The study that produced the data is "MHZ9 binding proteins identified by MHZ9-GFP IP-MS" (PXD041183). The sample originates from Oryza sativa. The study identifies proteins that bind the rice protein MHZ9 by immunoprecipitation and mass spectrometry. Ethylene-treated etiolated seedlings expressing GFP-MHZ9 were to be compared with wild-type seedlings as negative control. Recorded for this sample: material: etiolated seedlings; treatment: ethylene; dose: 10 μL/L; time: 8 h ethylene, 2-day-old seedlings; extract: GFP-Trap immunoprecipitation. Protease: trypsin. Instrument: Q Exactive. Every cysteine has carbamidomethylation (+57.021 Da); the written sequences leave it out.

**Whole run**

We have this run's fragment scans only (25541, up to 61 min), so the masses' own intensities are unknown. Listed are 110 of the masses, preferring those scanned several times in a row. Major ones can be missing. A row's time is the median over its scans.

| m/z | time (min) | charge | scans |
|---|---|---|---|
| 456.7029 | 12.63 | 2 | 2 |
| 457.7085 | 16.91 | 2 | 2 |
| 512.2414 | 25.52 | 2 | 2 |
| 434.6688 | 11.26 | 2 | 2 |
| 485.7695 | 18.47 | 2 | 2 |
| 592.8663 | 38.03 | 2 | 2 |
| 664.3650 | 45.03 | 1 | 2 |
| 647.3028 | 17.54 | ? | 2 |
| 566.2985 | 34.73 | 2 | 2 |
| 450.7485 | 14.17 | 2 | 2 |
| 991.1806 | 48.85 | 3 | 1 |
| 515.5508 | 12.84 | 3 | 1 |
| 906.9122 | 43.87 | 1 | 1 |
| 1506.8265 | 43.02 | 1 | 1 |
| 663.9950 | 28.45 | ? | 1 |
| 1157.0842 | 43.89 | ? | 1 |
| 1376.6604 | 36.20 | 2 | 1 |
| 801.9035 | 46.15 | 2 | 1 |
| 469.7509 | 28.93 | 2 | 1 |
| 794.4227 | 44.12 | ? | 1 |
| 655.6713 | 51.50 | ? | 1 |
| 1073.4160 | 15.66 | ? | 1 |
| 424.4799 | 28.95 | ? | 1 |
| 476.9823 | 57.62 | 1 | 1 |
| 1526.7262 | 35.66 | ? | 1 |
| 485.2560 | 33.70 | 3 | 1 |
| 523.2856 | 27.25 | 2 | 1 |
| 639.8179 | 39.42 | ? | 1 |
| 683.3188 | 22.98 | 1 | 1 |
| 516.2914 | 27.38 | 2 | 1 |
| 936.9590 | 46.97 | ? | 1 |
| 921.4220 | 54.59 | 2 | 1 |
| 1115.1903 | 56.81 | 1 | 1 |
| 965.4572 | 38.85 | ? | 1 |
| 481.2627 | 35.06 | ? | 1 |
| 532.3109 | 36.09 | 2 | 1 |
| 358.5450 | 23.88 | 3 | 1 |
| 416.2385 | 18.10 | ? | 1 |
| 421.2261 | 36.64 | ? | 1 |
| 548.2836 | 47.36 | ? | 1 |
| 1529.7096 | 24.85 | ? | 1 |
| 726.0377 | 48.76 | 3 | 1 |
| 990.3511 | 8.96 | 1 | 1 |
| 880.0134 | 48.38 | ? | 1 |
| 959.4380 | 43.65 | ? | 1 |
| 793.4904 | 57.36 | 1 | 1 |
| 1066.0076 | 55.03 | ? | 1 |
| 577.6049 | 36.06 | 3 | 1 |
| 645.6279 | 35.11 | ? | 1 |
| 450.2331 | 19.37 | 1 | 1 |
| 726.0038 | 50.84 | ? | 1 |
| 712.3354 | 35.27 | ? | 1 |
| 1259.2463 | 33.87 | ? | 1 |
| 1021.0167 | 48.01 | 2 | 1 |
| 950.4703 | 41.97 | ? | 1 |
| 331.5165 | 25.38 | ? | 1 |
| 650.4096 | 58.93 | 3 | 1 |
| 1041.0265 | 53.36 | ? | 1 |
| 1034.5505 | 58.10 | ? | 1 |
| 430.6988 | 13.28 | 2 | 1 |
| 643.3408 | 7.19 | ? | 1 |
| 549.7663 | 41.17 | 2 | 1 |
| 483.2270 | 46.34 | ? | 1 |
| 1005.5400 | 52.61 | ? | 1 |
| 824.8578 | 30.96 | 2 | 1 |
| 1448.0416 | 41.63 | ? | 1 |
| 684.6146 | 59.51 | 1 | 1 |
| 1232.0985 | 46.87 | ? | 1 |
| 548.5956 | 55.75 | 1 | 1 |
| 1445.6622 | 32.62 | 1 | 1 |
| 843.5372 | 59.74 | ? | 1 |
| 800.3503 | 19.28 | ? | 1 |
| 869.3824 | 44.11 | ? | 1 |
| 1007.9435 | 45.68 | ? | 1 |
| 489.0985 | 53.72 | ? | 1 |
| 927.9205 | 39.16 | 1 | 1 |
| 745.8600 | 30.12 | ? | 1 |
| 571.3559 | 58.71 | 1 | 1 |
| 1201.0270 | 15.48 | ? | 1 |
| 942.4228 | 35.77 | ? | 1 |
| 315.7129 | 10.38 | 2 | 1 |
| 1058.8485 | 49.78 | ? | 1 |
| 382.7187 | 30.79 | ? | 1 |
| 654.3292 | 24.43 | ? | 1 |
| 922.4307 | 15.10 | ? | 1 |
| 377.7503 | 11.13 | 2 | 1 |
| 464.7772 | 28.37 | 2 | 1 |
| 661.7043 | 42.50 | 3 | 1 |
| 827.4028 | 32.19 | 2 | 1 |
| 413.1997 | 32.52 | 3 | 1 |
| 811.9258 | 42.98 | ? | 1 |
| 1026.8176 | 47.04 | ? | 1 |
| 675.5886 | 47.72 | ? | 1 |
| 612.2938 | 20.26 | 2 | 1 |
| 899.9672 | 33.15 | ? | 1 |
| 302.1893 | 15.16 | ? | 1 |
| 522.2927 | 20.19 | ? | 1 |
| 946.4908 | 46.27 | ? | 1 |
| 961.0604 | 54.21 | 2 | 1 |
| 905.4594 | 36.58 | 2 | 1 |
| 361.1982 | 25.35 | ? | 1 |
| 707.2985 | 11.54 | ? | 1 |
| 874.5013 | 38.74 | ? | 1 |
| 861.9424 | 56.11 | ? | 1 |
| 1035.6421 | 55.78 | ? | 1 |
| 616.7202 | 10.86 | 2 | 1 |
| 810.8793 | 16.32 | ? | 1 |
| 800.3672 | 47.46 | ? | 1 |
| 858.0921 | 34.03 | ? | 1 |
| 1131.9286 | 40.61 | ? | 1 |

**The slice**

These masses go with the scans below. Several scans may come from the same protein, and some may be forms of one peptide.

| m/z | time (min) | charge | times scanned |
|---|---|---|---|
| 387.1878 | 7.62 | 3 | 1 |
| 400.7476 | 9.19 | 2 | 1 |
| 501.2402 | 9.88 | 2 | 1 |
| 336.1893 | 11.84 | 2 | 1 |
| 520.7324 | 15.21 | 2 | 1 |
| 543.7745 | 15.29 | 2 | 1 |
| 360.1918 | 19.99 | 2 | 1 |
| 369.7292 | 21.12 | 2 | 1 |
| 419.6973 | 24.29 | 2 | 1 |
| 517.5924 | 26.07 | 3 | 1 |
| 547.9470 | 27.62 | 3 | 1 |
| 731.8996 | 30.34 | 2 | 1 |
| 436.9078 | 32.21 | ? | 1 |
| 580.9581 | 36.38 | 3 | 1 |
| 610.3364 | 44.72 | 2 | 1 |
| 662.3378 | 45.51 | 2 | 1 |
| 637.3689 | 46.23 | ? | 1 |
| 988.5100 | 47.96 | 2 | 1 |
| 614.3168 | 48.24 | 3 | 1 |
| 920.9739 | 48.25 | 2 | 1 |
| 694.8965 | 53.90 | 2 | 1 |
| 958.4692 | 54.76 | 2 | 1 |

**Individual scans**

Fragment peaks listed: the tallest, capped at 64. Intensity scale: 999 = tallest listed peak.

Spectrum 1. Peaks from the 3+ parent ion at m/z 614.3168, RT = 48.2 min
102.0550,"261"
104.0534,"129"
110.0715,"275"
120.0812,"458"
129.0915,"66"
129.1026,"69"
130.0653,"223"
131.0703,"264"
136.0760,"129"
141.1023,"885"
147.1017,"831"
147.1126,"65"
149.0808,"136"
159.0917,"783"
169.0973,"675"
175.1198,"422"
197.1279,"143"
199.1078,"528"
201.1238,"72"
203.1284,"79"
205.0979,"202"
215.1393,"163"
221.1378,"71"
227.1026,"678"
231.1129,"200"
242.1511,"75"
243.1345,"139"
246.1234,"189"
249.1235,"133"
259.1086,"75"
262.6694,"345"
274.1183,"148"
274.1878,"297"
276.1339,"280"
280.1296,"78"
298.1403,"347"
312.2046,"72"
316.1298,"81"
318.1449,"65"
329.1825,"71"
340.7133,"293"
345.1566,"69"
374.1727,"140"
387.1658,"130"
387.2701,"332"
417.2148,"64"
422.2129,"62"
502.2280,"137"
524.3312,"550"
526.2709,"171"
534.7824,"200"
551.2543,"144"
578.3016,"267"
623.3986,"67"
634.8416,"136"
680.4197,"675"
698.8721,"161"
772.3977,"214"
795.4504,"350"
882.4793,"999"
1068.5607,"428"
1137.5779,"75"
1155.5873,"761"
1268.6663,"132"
Likeliest peptide: APEFGALSWSDGVHIVR
How sure: 0.99
Close rivals: n/a
Protein: OSJNBa0019K04.9 protein (Os04g0573300, A3AWL2)
Peak assignments: E immonium = 102.0550; H immonium = 110.0715; F immonium = 120.0812; a2 = 141.1023; W immonium = 159.0917; b2 = 169.0973; y1 = 175.1198; internal PE-CO = 199.1078; internal LS = 201.1238; internal FG = 205.0979; internal PE = 227.1026; internal GAL = 242.1511; internal SW-CO = 246.1234; y4^2 = 262.6694; internal SW = 274.1183; y2 = 274.1878; internal FGA = 276.1339; b3-H2O = 280.1296; b3 = 298.1403; y5^2 = 312.2046; internal GALS = 329.1825; y6^2 = 340.7133; internal PEF = 374.1727; y3 = 387.2701; b5 = 502.2280; y4 = 524.3312; y9-NH3^2 = 526.2709; y9^2 = 534.7824; y10^2 = 578.3016; y5 = 623.3986; y11^2 = 634.8416; y6 = 680.4197; y13^2 = 698.8721; y14^2 = 772.3977; y7 = 795.4504; y8 = 882.4793; y9 = 1068.5607; y10-H2O = 1137.5779; y10 = 1155.5873; y11 = 1268.6663

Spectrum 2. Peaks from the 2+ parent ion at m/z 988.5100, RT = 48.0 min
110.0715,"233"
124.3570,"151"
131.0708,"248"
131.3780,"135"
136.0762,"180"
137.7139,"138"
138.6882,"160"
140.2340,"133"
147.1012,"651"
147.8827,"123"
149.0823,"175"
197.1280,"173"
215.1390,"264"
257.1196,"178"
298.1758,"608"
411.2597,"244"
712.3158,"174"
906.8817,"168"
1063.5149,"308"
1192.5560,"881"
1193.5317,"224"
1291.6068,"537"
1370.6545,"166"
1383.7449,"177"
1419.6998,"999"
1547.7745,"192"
Likeliest peptide: ITTLQGAVEECSASLVAAR
How sure: 0.90
Close rivals: n/a
Protein: Os10g0520600 protein (LOC_Os10g37630, Q9FWC4)
Peak assignments: b2-H2O = 197.1280; b2 = 215.1390; b3-H2O = 298.1758; b4-H2O = 411.2597; y10 = 1063.5149; y11 = 1192.5560; y12 = 1291.6068; y14 = 1419.6998; y15 = 1547.7745

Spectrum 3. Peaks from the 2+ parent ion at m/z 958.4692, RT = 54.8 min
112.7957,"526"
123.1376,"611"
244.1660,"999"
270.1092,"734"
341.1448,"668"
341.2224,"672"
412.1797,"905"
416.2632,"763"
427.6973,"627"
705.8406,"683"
Likeliest peptide: DPGAAMMLAELAMEAGLPK
How sure: 0.60
Close rivals: n/a
Protein: methylmalonate-semialdehyde dehydrogenase (CoA acylating) (OsJ_23385, B9FVX6), if the peptide is right
Peak assignments: y2 = 244.1660; b3 = 270.1092; b4 = 341.1448; b5 = 412.1797

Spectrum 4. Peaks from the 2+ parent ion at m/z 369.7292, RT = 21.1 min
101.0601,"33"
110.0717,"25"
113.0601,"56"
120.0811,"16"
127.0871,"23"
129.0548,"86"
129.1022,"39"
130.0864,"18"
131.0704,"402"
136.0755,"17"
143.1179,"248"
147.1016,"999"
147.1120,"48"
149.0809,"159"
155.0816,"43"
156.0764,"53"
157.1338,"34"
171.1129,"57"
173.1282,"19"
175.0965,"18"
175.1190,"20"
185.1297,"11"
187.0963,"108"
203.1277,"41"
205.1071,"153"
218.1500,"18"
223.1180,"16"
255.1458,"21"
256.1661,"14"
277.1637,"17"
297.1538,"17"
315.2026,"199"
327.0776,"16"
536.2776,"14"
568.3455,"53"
Likeliest peptide: GLGPVPAK
How sure: 0.99
Close rivals: n/a
Protein: OSJNBa0019K04.9 protein (Os04g0573300, A3AWL2)
Peak assignments: y1-H2O = 129.1022; y1-NH3 = 130.0864; a2 = 143.1179; y1 = 147.1120; b2 = 171.1129; y2 = 218.1500; y5^2 = 256.1661; y3 = 315.2026; y6 = 568.3455

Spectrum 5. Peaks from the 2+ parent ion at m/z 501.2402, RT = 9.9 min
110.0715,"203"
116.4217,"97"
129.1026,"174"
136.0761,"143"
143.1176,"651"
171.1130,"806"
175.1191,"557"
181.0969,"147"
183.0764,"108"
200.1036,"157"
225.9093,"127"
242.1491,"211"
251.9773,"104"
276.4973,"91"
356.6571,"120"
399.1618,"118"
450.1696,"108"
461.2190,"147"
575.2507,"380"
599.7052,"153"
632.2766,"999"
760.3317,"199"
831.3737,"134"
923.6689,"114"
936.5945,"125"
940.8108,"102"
Likeliest peptide: GLAQGGGGGGDR
How sure: 0.99
Close rivals: n/a
Protein: Os10g0520600 protein (LOC_Os10g37630, Q9FWC4)
Peak assignments: a2 = 143.1176; b2 = 171.1130; y1 = 175.1191; internal AQ = 200.1036; b3 = 242.1491; y5 = 461.2190; y7 = 575.2507; y8 = 632.2766; y9 = 760.3317; y10 = 831.3737

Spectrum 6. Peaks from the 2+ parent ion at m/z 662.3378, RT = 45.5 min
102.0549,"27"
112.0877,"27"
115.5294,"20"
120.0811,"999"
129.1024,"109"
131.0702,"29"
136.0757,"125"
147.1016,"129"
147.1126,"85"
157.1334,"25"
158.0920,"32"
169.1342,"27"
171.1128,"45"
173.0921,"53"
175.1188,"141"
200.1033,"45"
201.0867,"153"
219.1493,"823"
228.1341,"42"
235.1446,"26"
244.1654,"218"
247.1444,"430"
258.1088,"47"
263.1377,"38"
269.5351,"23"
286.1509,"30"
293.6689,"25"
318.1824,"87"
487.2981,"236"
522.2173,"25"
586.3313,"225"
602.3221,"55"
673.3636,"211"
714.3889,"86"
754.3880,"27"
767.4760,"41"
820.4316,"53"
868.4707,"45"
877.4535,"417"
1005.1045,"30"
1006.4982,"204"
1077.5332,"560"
Likeliest peptide: FVAEGFADALQR
How sure: 0.99
Close rivals: n/a
Protein: Os10g0520600 protein (LOC_Os10g37630, Q9FWC4)
Peak assignments: E immonium = 102.0549; R-NH3 immonium = 112.0877; F immonium = 120.0811; y1-NH3 = 158.0920; internal VA = 171.1128; internal AE-CO = 173.0921; y1 = 175.1188; internal AE = 201.0867; a2 = 219.1493; b2 = 247.1444; internal AEG = 258.1088; y2-NH3 = 286.1509; b3 = 318.1824; y4 = 487.2981; y5 = 602.3221; y6 = 673.3636; y7 = 820.4316; y8 = 877.4535; y9 = 1006.4982; y10 = 1077.5332

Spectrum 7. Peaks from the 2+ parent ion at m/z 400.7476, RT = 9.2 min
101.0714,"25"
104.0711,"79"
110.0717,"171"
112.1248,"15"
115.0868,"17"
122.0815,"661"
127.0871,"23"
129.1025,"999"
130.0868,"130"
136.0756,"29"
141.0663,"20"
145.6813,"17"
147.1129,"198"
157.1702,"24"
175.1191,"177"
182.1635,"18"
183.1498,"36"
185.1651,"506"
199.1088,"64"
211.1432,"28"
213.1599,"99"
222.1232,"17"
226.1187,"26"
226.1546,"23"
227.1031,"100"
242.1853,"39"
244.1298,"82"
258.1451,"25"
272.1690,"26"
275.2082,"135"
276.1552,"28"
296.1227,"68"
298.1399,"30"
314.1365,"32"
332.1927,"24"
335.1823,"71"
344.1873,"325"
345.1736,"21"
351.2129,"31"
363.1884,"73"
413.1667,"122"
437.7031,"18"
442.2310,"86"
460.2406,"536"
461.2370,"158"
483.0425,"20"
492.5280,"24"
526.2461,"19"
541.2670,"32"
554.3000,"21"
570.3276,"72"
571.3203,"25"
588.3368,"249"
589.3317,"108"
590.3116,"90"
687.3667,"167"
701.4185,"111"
Likeliest peptide: VLKPSEK
How sure: 0.99
Close rivals: n/a
Protein: methylmalonate-semialdehyde dehydrogenase (CoA acylating) (OsJ_23385, B9FVX6)
Peak assignments: y1-H2O = 129.1025; y1-NH3 = 130.0868; y1 = 147.1129; a2 = 185.1651; b4-NH3^2 = 211.1432; b2 = 213.1599; y2-H2O = 258.1451; y2 = 276.1552; internal PSE-H2O = 296.1227; internal PSE = 314.1365; y3-H2O = 345.1736; y6^2 = 351.2129; y3 = 363.1884; y4-H2O = 442.2310; y4 = 460.2406; y5-H2O = 570.3276; y5 = 588.3368; y6 = 701.4185

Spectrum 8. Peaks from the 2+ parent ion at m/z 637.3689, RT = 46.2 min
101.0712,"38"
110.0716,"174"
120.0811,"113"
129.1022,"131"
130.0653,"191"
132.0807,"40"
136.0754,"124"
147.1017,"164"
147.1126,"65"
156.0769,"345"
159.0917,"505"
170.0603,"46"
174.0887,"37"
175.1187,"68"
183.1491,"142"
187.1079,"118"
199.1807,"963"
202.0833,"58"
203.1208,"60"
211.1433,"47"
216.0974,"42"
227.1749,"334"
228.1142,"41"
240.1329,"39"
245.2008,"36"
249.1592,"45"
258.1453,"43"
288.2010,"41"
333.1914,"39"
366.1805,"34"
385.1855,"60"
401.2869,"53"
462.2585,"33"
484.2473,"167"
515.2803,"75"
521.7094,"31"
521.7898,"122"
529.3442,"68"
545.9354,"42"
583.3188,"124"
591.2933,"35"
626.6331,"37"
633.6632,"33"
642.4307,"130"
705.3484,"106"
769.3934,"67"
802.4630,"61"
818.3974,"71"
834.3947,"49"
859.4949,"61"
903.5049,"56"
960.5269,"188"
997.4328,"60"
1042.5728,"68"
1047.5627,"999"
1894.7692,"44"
Likeliest peptide: LISGTCLQLLR
How sure: 0.99
Close rivals: n/a
Protein: Probable V-type proton ATPase subunit H (Os07g0549700, Q84ZC0)
Peak assignments: Q immonium = 101.0712; y1 = 175.1187; a2 = 199.1807; b2 = 227.1749; internal ISG-H2O = 240.1329; internal ISG = 258.1453; y2 = 288.2010; y3 = 401.2869; y9-H2O^2 = 515.2803; y4 = 529.3442; y5 = 642.4307; y6 = 802.4630; y7 = 903.5049; y8 = 960.5269; y9 = 1047.5627

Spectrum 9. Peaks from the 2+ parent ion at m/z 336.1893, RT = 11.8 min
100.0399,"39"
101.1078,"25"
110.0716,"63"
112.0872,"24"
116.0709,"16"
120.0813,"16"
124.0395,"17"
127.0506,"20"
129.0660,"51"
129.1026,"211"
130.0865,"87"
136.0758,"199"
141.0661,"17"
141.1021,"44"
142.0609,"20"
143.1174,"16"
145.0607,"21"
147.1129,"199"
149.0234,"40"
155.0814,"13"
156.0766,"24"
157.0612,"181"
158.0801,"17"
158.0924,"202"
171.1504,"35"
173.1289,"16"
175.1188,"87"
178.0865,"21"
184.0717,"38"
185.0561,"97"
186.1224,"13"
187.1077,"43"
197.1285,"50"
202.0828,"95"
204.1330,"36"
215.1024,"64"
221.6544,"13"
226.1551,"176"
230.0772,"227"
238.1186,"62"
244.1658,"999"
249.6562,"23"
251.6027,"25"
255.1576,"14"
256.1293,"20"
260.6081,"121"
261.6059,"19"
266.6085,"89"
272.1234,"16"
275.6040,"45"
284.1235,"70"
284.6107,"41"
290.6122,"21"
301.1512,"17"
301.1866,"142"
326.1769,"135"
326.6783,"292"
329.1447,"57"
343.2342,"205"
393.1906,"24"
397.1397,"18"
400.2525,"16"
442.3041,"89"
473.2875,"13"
Likeliest peptide: VDGGVPK
How sure: 0.95
Close rivals: n/a
Protein: Os08g0459300 protein (Os08g0459300, Q6ZBZ8)
Peak assignments: K immonium = 101.1078; y1-H2O = 129.1026; y1-NH3 = 130.0865; y1 = 147.1129; a2 = 187.1077; b2 = 215.1024; y2-H2O = 226.1551; internal DGG = 230.0772; y2 = 244.1658; b3 = 272.1234; a4 = 301.1512; b4 = 329.1447; y3 = 343.2342; y4 = 400.2525

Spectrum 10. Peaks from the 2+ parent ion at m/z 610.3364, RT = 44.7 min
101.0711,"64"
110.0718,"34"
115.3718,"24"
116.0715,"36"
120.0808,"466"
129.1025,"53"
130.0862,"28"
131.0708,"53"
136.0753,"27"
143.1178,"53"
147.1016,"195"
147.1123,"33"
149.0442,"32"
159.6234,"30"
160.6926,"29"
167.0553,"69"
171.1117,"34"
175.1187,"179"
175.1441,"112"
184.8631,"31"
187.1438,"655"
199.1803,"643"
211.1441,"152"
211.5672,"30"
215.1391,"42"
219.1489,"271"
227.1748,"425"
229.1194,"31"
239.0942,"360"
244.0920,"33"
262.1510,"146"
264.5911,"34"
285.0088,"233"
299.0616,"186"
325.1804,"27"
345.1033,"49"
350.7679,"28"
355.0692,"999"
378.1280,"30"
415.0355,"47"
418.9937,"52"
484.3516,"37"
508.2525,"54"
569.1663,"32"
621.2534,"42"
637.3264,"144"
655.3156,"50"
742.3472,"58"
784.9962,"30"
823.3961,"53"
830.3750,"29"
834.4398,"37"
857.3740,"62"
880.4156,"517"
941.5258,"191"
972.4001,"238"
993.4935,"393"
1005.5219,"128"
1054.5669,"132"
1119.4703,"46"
Likeliest peptide: LLIGGEFVESR
How sure: 0.99
Close rivals: n/a
Protein: methylmalonate-semialdehyde dehydrogenase (CoA acylating) (OsJ_23385, B9FVX6)
Peak assignments: F immonium = 120.0808; y1 = 175.1187; a2 = 199.1803; b2 = 227.1748; internal GGE = 244.0920; y2 = 262.1510; y5 = 637.3264; y7 = 823.3961; y8 = 880.4156; y9 = 993.4935

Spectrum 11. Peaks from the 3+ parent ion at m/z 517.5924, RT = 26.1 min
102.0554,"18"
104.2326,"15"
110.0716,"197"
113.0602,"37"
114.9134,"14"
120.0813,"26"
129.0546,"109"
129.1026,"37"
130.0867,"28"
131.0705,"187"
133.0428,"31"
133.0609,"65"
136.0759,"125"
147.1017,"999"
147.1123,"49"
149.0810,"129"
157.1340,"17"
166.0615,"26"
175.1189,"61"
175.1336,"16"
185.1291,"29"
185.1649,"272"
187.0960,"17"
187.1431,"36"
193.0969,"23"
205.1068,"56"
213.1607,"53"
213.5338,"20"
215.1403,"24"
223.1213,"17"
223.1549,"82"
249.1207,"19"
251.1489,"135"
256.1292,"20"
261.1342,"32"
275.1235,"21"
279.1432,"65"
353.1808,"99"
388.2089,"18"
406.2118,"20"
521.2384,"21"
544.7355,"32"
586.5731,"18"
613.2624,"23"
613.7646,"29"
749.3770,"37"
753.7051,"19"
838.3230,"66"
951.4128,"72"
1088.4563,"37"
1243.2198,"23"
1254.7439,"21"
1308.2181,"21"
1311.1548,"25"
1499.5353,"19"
Likeliest peptide: LVLHHLSDDDCVK
How sure: 0.99
Close rivals: n/a
Protein: Os11g0307300 protein (Os11g0307300, Q0IT53)
Peak assignments: H immonium = 110.0716; y1-H2O = 129.1026; y1-NH3 = 130.0867; C(cam) immonium = 133.0428; y1 = 147.1123; a2 = 185.1649; b2 = 213.1607; internal LHH = 388.2089; y3 = 406.2118; y4 = 521.2384; y9^2 = 544.7355; y10^2 = 613.2624; y10^2 M+1 = 613.7646; y7 = 838.3230; y8 = 951.4128; y9 = 1088.4563

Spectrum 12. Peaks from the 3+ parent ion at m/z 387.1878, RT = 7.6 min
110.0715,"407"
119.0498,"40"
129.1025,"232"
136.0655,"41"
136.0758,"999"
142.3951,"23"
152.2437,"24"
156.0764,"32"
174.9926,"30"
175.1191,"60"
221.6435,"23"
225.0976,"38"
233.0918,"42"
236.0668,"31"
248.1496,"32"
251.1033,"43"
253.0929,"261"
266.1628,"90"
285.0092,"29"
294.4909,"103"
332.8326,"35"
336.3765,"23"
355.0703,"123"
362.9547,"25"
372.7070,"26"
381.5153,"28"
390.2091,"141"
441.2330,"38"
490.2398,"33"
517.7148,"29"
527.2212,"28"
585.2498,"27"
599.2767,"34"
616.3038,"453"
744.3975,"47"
Likeliest peptide: YDHKPESQR
How sure: 0.85
Close rivals: n/a
Protein: Probable V-type proton ATPase subunit H (Os07g0549700, Q84ZC0)
Peak assignments: H immonium = 110.0715; Y immonium = 136.0758; y1 = 175.1191; internal DH-CO = 225.0976; a2 = 251.1033; internal DH = 253.0929; internal HK = 266.1628; y7^3 = 294.4909; y8^3 = 332.8326; y6^2 = 372.7070; parent-NH3^3 = 381.5153; y3 = 390.2091; y7^2 = 441.2330; b4-NH3 = 527.2212; y5-NH3 = 599.2767; y5 = 616.3038; y6 = 744.3975

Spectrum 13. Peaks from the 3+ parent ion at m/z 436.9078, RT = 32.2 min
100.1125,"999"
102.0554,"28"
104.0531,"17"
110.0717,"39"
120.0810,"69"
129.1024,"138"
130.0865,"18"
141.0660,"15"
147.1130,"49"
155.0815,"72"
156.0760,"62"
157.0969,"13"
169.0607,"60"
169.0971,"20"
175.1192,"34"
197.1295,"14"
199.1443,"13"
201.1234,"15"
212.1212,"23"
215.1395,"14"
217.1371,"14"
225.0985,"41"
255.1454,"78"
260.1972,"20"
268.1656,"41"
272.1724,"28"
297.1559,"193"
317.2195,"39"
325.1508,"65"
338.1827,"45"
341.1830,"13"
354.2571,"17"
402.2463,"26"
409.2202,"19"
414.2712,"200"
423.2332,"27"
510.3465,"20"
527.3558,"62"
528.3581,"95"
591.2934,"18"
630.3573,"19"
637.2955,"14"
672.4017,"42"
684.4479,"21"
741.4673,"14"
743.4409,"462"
Likeliest peptide: VTHAVLPGMVER
How sure: 0.90
Close rivals: n/a
Protein: Os04g0483500 protein (Os04g0483500, Q7XQF8)
Peak assignments: E immonium = 102.0554; M immonium = 104.0531; H immonium = 110.0717; y1 = 175.1192; b2 = 201.1234; b3 = 338.1827; b4 = 409.2202; y5 = 591.2934

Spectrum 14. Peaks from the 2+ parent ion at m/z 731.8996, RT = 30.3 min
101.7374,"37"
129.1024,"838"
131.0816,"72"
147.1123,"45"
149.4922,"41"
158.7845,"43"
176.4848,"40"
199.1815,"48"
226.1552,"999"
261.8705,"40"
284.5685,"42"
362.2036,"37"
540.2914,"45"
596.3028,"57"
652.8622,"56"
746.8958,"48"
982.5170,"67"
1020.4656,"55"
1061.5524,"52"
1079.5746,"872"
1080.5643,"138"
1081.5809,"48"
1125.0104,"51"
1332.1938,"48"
Likeliest peptide: SAPKPTATLSFGGTK
How sure: 0.90
Close rivals: n/a
Protein: OSJNBa0019K04.9 protein (Os04g0573300, A3AWL2)
Peak assignments: y1-H2O = 129.1024; a2 = 131.0816; y1 = 147.1123; y4 = 362.2036; y11^2 = 540.2914; y6 = 596.3028; y13^2 = 652.8622; y10 = 982.5170; y11-H2O = 1061.5524; y11 = 1079.5746

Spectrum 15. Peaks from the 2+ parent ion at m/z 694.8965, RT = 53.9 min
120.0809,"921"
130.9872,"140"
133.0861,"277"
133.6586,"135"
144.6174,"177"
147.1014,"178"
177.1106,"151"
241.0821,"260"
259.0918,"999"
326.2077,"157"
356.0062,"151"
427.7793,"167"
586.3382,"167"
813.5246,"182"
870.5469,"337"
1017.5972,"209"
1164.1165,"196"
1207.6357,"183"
Likeliest peptide: EEIFGPVLLLMK
How sure: 0.90
Close rivals: n/a
Protein: methylmalonate-semialdehyde dehydrogenase (CoA acylating) (OsJ_23385, B9FVX6)
Peak assignments: F immonium = 120.0809; b2-H2O = 241.0821; b2 = 259.0918; y7 = 813.5246; y8 = 870.5469; y9 = 1017.5972

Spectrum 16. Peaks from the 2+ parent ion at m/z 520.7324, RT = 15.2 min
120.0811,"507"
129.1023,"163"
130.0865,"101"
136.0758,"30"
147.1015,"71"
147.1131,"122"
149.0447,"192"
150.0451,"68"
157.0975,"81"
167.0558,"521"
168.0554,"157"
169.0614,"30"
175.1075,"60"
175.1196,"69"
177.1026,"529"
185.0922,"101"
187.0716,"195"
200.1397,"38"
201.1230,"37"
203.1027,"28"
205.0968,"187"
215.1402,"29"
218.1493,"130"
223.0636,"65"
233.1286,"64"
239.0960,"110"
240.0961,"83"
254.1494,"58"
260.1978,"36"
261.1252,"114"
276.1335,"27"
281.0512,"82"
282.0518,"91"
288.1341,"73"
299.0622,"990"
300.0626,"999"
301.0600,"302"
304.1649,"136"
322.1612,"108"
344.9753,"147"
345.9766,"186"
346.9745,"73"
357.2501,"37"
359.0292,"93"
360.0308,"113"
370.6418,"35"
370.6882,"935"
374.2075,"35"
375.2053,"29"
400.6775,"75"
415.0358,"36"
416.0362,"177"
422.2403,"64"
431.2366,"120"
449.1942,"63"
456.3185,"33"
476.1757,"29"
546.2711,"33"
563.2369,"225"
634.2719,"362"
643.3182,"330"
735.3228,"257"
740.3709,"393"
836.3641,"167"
Likeliest peptide: GFTTANCNR
How sure: 0.99
Close rivals: n/a
Protein: OSJNBa0019K04.9 protein (Os04g0573300, A3AWL2)
Peak assignments: F immonium = 120.0811; y1 = 175.1196; a2 = 177.1026; b2 = 205.0968; b3-H2O = 288.1341; y3 = 449.1942; y4 = 563.2369; y5 = 634.2719; y6 = 735.3228; y7 = 836.3641

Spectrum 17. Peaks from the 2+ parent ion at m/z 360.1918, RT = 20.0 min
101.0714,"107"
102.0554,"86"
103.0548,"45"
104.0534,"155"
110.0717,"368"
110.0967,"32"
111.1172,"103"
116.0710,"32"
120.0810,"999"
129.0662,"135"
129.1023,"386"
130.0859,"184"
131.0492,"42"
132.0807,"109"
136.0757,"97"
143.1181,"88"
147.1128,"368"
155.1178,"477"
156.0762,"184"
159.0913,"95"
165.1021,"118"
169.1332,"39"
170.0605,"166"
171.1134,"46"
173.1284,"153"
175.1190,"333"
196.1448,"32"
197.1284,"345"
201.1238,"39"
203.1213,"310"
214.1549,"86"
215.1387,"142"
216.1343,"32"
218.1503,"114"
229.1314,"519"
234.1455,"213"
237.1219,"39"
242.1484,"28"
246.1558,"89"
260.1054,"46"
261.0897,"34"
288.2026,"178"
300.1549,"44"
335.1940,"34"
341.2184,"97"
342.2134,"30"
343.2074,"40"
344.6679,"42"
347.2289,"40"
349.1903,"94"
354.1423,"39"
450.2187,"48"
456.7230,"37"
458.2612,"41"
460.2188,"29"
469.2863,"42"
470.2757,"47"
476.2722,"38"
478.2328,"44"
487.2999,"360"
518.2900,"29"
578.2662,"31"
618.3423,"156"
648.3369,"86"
Likeliest peptide: AGLEMAK
How sure: 0.90
Close rivals: n/a
Protein: Malate dehydrogenase (Os03g0773800, Q0DN55)
Peak assignments: a2 = 101.0714; E immonium = 102.0554; M immonium = 104.0534; b2 = 129.0662; y1-H2O = 129.1023; y1-NH3 = 130.0859; y1 = 147.1128; y2-NH3 = 201.1238; a3 = 214.1549; y2 = 218.1503; b3 = 242.1484; y3 = 349.1903; y4-H2O = 460.2188; y4 = 478.2328; y6 = 648.3369

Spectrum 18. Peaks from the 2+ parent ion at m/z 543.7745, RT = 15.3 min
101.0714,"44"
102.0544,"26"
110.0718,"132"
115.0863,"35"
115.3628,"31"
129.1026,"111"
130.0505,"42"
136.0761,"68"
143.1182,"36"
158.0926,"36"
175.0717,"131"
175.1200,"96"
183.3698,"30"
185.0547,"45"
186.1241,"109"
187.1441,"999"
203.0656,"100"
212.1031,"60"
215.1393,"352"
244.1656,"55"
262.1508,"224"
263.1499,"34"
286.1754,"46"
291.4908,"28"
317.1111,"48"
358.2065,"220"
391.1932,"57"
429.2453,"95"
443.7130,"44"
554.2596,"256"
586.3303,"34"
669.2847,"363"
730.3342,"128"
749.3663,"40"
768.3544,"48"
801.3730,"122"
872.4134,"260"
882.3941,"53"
Likeliest peptide: TLAAGEDAPNK
How sure: 0.99
Close rivals: n/a
Protein: Os05g0153300 protein (Os05g0153300, A0A0P0WI13)
Peak assignments: E immonium = 102.0544; y1-H2O = 129.1026; a2 = 187.1441; internal PN = 212.1031; b2 = 215.1393; b3 = 286.1754; y3 = 358.2065; y4 = 429.2453; y7 = 730.3342; y8 = 801.3730; y9 = 872.4134
Probable co-eluting peptide: DSNVDYESR, charge 2, m/z 542.73; its peaks: y1 = 175.1200; b2 = 203.0656; y2 = 262.1508; b3 = 317.1111; y3 = 391.1932; y4 = 554.2596; y5 = 669.2847; y6 = 768.3544; y7 = 882.3941

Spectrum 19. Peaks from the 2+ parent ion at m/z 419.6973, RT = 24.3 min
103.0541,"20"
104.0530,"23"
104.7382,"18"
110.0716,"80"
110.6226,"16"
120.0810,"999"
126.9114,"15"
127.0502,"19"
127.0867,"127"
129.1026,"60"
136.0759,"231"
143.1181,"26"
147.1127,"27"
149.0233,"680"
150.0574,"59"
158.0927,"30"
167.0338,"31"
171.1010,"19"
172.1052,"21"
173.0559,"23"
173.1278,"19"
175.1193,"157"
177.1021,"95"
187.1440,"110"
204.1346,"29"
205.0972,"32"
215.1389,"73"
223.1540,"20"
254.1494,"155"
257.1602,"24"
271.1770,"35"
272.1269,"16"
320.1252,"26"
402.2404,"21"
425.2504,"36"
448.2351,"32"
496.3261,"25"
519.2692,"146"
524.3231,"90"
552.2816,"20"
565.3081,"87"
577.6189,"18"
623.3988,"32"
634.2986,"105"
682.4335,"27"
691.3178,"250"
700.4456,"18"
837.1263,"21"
Likeliest peptide: FGDACLR
How sure: 0.98
Close rivals: n/a
Protein: Malate dehydrogenase (Os03g0773800, Q0DN55)
Peak assignments: F immonium = 120.0810; y1-NH3 = 158.0927; internal GD = 173.0559; y1 = 175.1193; a2 = 177.1021; b2 = 205.0972; y2-NH3 = 271.1770; b3 = 320.1252; y3 = 448.2351; y4 = 519.2692; y5 = 634.2986; y6 = 691.3178

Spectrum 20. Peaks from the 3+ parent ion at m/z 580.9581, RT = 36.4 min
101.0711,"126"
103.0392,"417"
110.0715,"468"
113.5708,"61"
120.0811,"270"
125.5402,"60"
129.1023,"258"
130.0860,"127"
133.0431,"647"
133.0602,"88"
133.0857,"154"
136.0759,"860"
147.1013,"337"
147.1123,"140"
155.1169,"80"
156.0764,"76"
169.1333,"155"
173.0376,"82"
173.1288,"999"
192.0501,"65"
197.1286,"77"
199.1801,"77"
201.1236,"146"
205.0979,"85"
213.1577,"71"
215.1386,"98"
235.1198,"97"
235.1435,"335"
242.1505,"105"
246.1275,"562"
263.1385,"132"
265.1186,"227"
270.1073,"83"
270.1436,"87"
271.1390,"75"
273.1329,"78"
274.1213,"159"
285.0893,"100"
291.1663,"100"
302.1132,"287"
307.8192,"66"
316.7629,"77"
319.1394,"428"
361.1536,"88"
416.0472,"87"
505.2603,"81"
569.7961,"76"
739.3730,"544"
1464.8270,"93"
Likeliest peptide: SLCLEGTLQPHDVSGK
How sure: 0.90
Close rivals: n/a
Protein: OSJNBa0019K04.9 protein (Os04g0573300, A3AWL2)
Peak assignments: Q immonium = 101.0711; H immonium = 110.0715; y1-H2O = 129.1023; y1-NH3 = 130.0860; C(cam) immonium = 133.0431; y1 = 147.1123; a2 = 173.1288; b2 = 201.1236; y3 = 291.1663; b3 = 361.1536; y5 = 505.2603; y11^2 = 569.7961; y7 = 739.3730

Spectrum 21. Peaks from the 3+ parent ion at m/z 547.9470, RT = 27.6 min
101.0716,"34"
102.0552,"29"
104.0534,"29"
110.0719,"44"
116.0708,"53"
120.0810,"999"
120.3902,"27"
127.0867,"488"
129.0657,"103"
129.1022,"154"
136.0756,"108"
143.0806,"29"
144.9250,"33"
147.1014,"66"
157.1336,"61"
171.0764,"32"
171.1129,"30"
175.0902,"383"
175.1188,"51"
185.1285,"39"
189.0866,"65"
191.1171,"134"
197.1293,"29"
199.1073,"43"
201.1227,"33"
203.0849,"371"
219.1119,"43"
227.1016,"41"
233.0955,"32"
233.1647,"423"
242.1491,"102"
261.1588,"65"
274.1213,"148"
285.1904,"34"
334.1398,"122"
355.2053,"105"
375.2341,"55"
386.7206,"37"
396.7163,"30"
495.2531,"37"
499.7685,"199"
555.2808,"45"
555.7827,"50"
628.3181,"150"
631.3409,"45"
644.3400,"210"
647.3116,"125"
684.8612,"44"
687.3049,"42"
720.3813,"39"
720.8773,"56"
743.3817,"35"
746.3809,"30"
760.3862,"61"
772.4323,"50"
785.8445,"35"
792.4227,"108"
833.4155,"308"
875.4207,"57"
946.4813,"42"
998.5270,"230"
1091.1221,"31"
Likeliest peptide: AMALGAEPEKGPDVTR
How sure: 0.99
Close rivals: n/a
Protein: Os10g0520600 protein (LOC_Os10g37630, Q9FWC4)
Peak assignments: E immonium = 102.0552; M immonium = 104.0534; a2 = 175.0902; y1 = 175.1188; b2 = 203.0849; internal ALG = 242.1491; b3 = 274.1213; y3 = 375.2341; y7^2 = 386.7206; y9^2 = 499.7685; y10-H2O^2 = 555.2808; y10-NH3^2 = 555.7827; y12^2 = 628.3181; y6 = 644.3400; y13^2 = 684.8612; y14^2 = 720.3813; y14^2 M+1 = 720.8773; y7 = 772.4323; y9 = 998.5270

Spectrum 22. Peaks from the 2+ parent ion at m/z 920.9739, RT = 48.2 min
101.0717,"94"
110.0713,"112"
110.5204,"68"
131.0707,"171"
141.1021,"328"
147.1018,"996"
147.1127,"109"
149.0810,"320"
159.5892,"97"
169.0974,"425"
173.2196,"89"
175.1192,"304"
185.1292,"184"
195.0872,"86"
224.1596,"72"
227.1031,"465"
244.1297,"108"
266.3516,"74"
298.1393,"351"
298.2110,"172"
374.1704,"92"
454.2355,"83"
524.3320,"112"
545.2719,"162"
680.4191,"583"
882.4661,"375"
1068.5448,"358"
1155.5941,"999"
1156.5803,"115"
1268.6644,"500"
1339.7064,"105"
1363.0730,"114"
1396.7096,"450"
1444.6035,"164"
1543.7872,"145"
Same neutral mass as scan 1, in a different charge state and at about the same time. Shared peaks include scan 1's b3, y1, y4, y6, y8, y9, y10 and y11.
Likeliest peptide: APEFGALSWSDGVHIVR
How sure: 0.99
Close rivals: n/a
Protein: OSJNBa0019K04.9 protein (Os04g0573300, A3AWL2)
Peak assignments: H immonium = 110.0713; a2 = 141.1021; b2 = 169.0974; y1 = 175.1192; internal AL = 185.1292; internal PE = 227.1031; b3 = 298.1393; internal PEF = 374.1704; y4 = 524.3320; y6 = 680.4191; y8 = 882.4661; y9 = 1068.5448; y10 = 1155.5941; y11 = 1268.6644; y12 = 1339.7064; y13 = 1396.7096; y14 = 1543.7872

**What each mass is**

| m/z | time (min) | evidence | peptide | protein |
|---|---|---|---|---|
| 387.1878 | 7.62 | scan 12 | YDHKPESQR | Os07g0549700 |
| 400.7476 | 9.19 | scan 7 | VLKPSEK | methylmalonate-semialdehyde dehydrogenase (CoA acylating) (B9FVX6) |
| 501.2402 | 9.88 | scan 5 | GLAQGGGGGGDR | Os10g0520600 protein (Q9FWC4) |
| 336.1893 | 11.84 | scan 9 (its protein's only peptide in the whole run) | VDGGVPK | Os08g0459300 protein (Q6ZBZ8) (rests on one peptide) |
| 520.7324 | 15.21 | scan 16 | GFTTANCNR | OSJNBa0019K04.9 protein (A3AWL2) |
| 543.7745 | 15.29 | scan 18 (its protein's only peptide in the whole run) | TLAAGEDAPNK | Os05g0153300 protein (A0A0P0WI13) (rests on one peptide) |
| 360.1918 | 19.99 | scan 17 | AGLEMAK | Malate dehydrogenase (Q0DN55) |
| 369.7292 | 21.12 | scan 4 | GLGPVPAK | OSJNBa0019K04.9 protein (A3AWL2) |
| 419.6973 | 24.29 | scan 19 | FGDACLR | Malate dehydrogenase (Q0DN55) |
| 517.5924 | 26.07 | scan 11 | LVLHHLSDDDCVK | Os11g0307300 protein (Q0IT53) |
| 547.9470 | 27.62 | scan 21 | AMALGAEPEKGPDVTR | Os10g0520600 protein (Q9FWC4) |
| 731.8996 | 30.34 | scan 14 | SAPKPTATLSFGGTK | OSJNBa0019K04.9 protein (A3AWL2) |
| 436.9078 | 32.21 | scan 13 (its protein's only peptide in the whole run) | VTHAVLPGMVER | Os04g0483500 protein (Q7XQF8) (rests on one peptide) |
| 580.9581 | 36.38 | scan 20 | SLCLEGTLQPHDVSGK | OSJNBa0019K04.9 protein (A3AWL2) |
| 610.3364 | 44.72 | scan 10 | LLIGGEFVESR | methylmalonate-semialdehyde dehydrogenase (CoA acylating) (B9FVX6) |
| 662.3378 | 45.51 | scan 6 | FVAEGFADALQR | Os10g0520600 protein (Q9FWC4) |
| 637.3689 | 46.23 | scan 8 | LISGTCLQLLR | Os07g0549700 |
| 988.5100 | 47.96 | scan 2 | ITTLQGAVEECSASLVAAR | Os10g0520600 protein (Q9FWC4) |
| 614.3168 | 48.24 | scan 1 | APEFGALSWSDGVHIVR | OSJNBa0019K04.9 protein (A3AWL2) |
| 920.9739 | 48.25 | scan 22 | APEFGALSWSDGVHIVR | OSJNBa0019K04.9 protein (A3AWL2) |
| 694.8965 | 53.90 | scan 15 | EEIFGPVLLLMK | methylmalonate-semialdehyde dehydrogenase (CoA acylating) (B9FVX6) |
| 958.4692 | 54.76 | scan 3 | DPGAAMMLAELAMEAGLPK (uncertain) | methylmalonate-semialdehyde dehydrogenase (CoA acylating) (B9FVX6), if the peptide is right |

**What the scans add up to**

- Scans 1, 4, 14, 16, 20 and 22: 5 peptides of OSJNBa0019K04.9 protein (Os04g0573300, A3AWL2). These scans cover residues 166-173, 183-191, 400-415, 479-493 and 749-765 of its 776 residues.
- Scans 2, 5, 6 and 21: 4 peptides of Os10g0520600 protein (LOC_Os10g37630, Q9FWC4). These scans cover residues 129-140, 170-181, 276-294 and 375-390 of its 466 residues.
- Scans 7, 10 and 15: 3 peptides of methylmalonate-semialdehyde dehydrogenase (CoA acylating) (OsJ_23385, B9FVX6). These scans cover residues 26-36, 191-197 and 522-533 of its 639 residues. Scan 3 may belong here too.
- Scans 8 and 12: 2 peptides of Probable V-type proton ATPase subunit H (Os07g0549700, Q84ZC0). These scans cover residues 26-36 and 38-46 of its 452 residues.
- Scans 17 and 19: 2 peptides of Malate dehydrogenase (Os03g0773800, Q0DN55). These scans cover residues 276-282 and 332-338 of its 354 residues.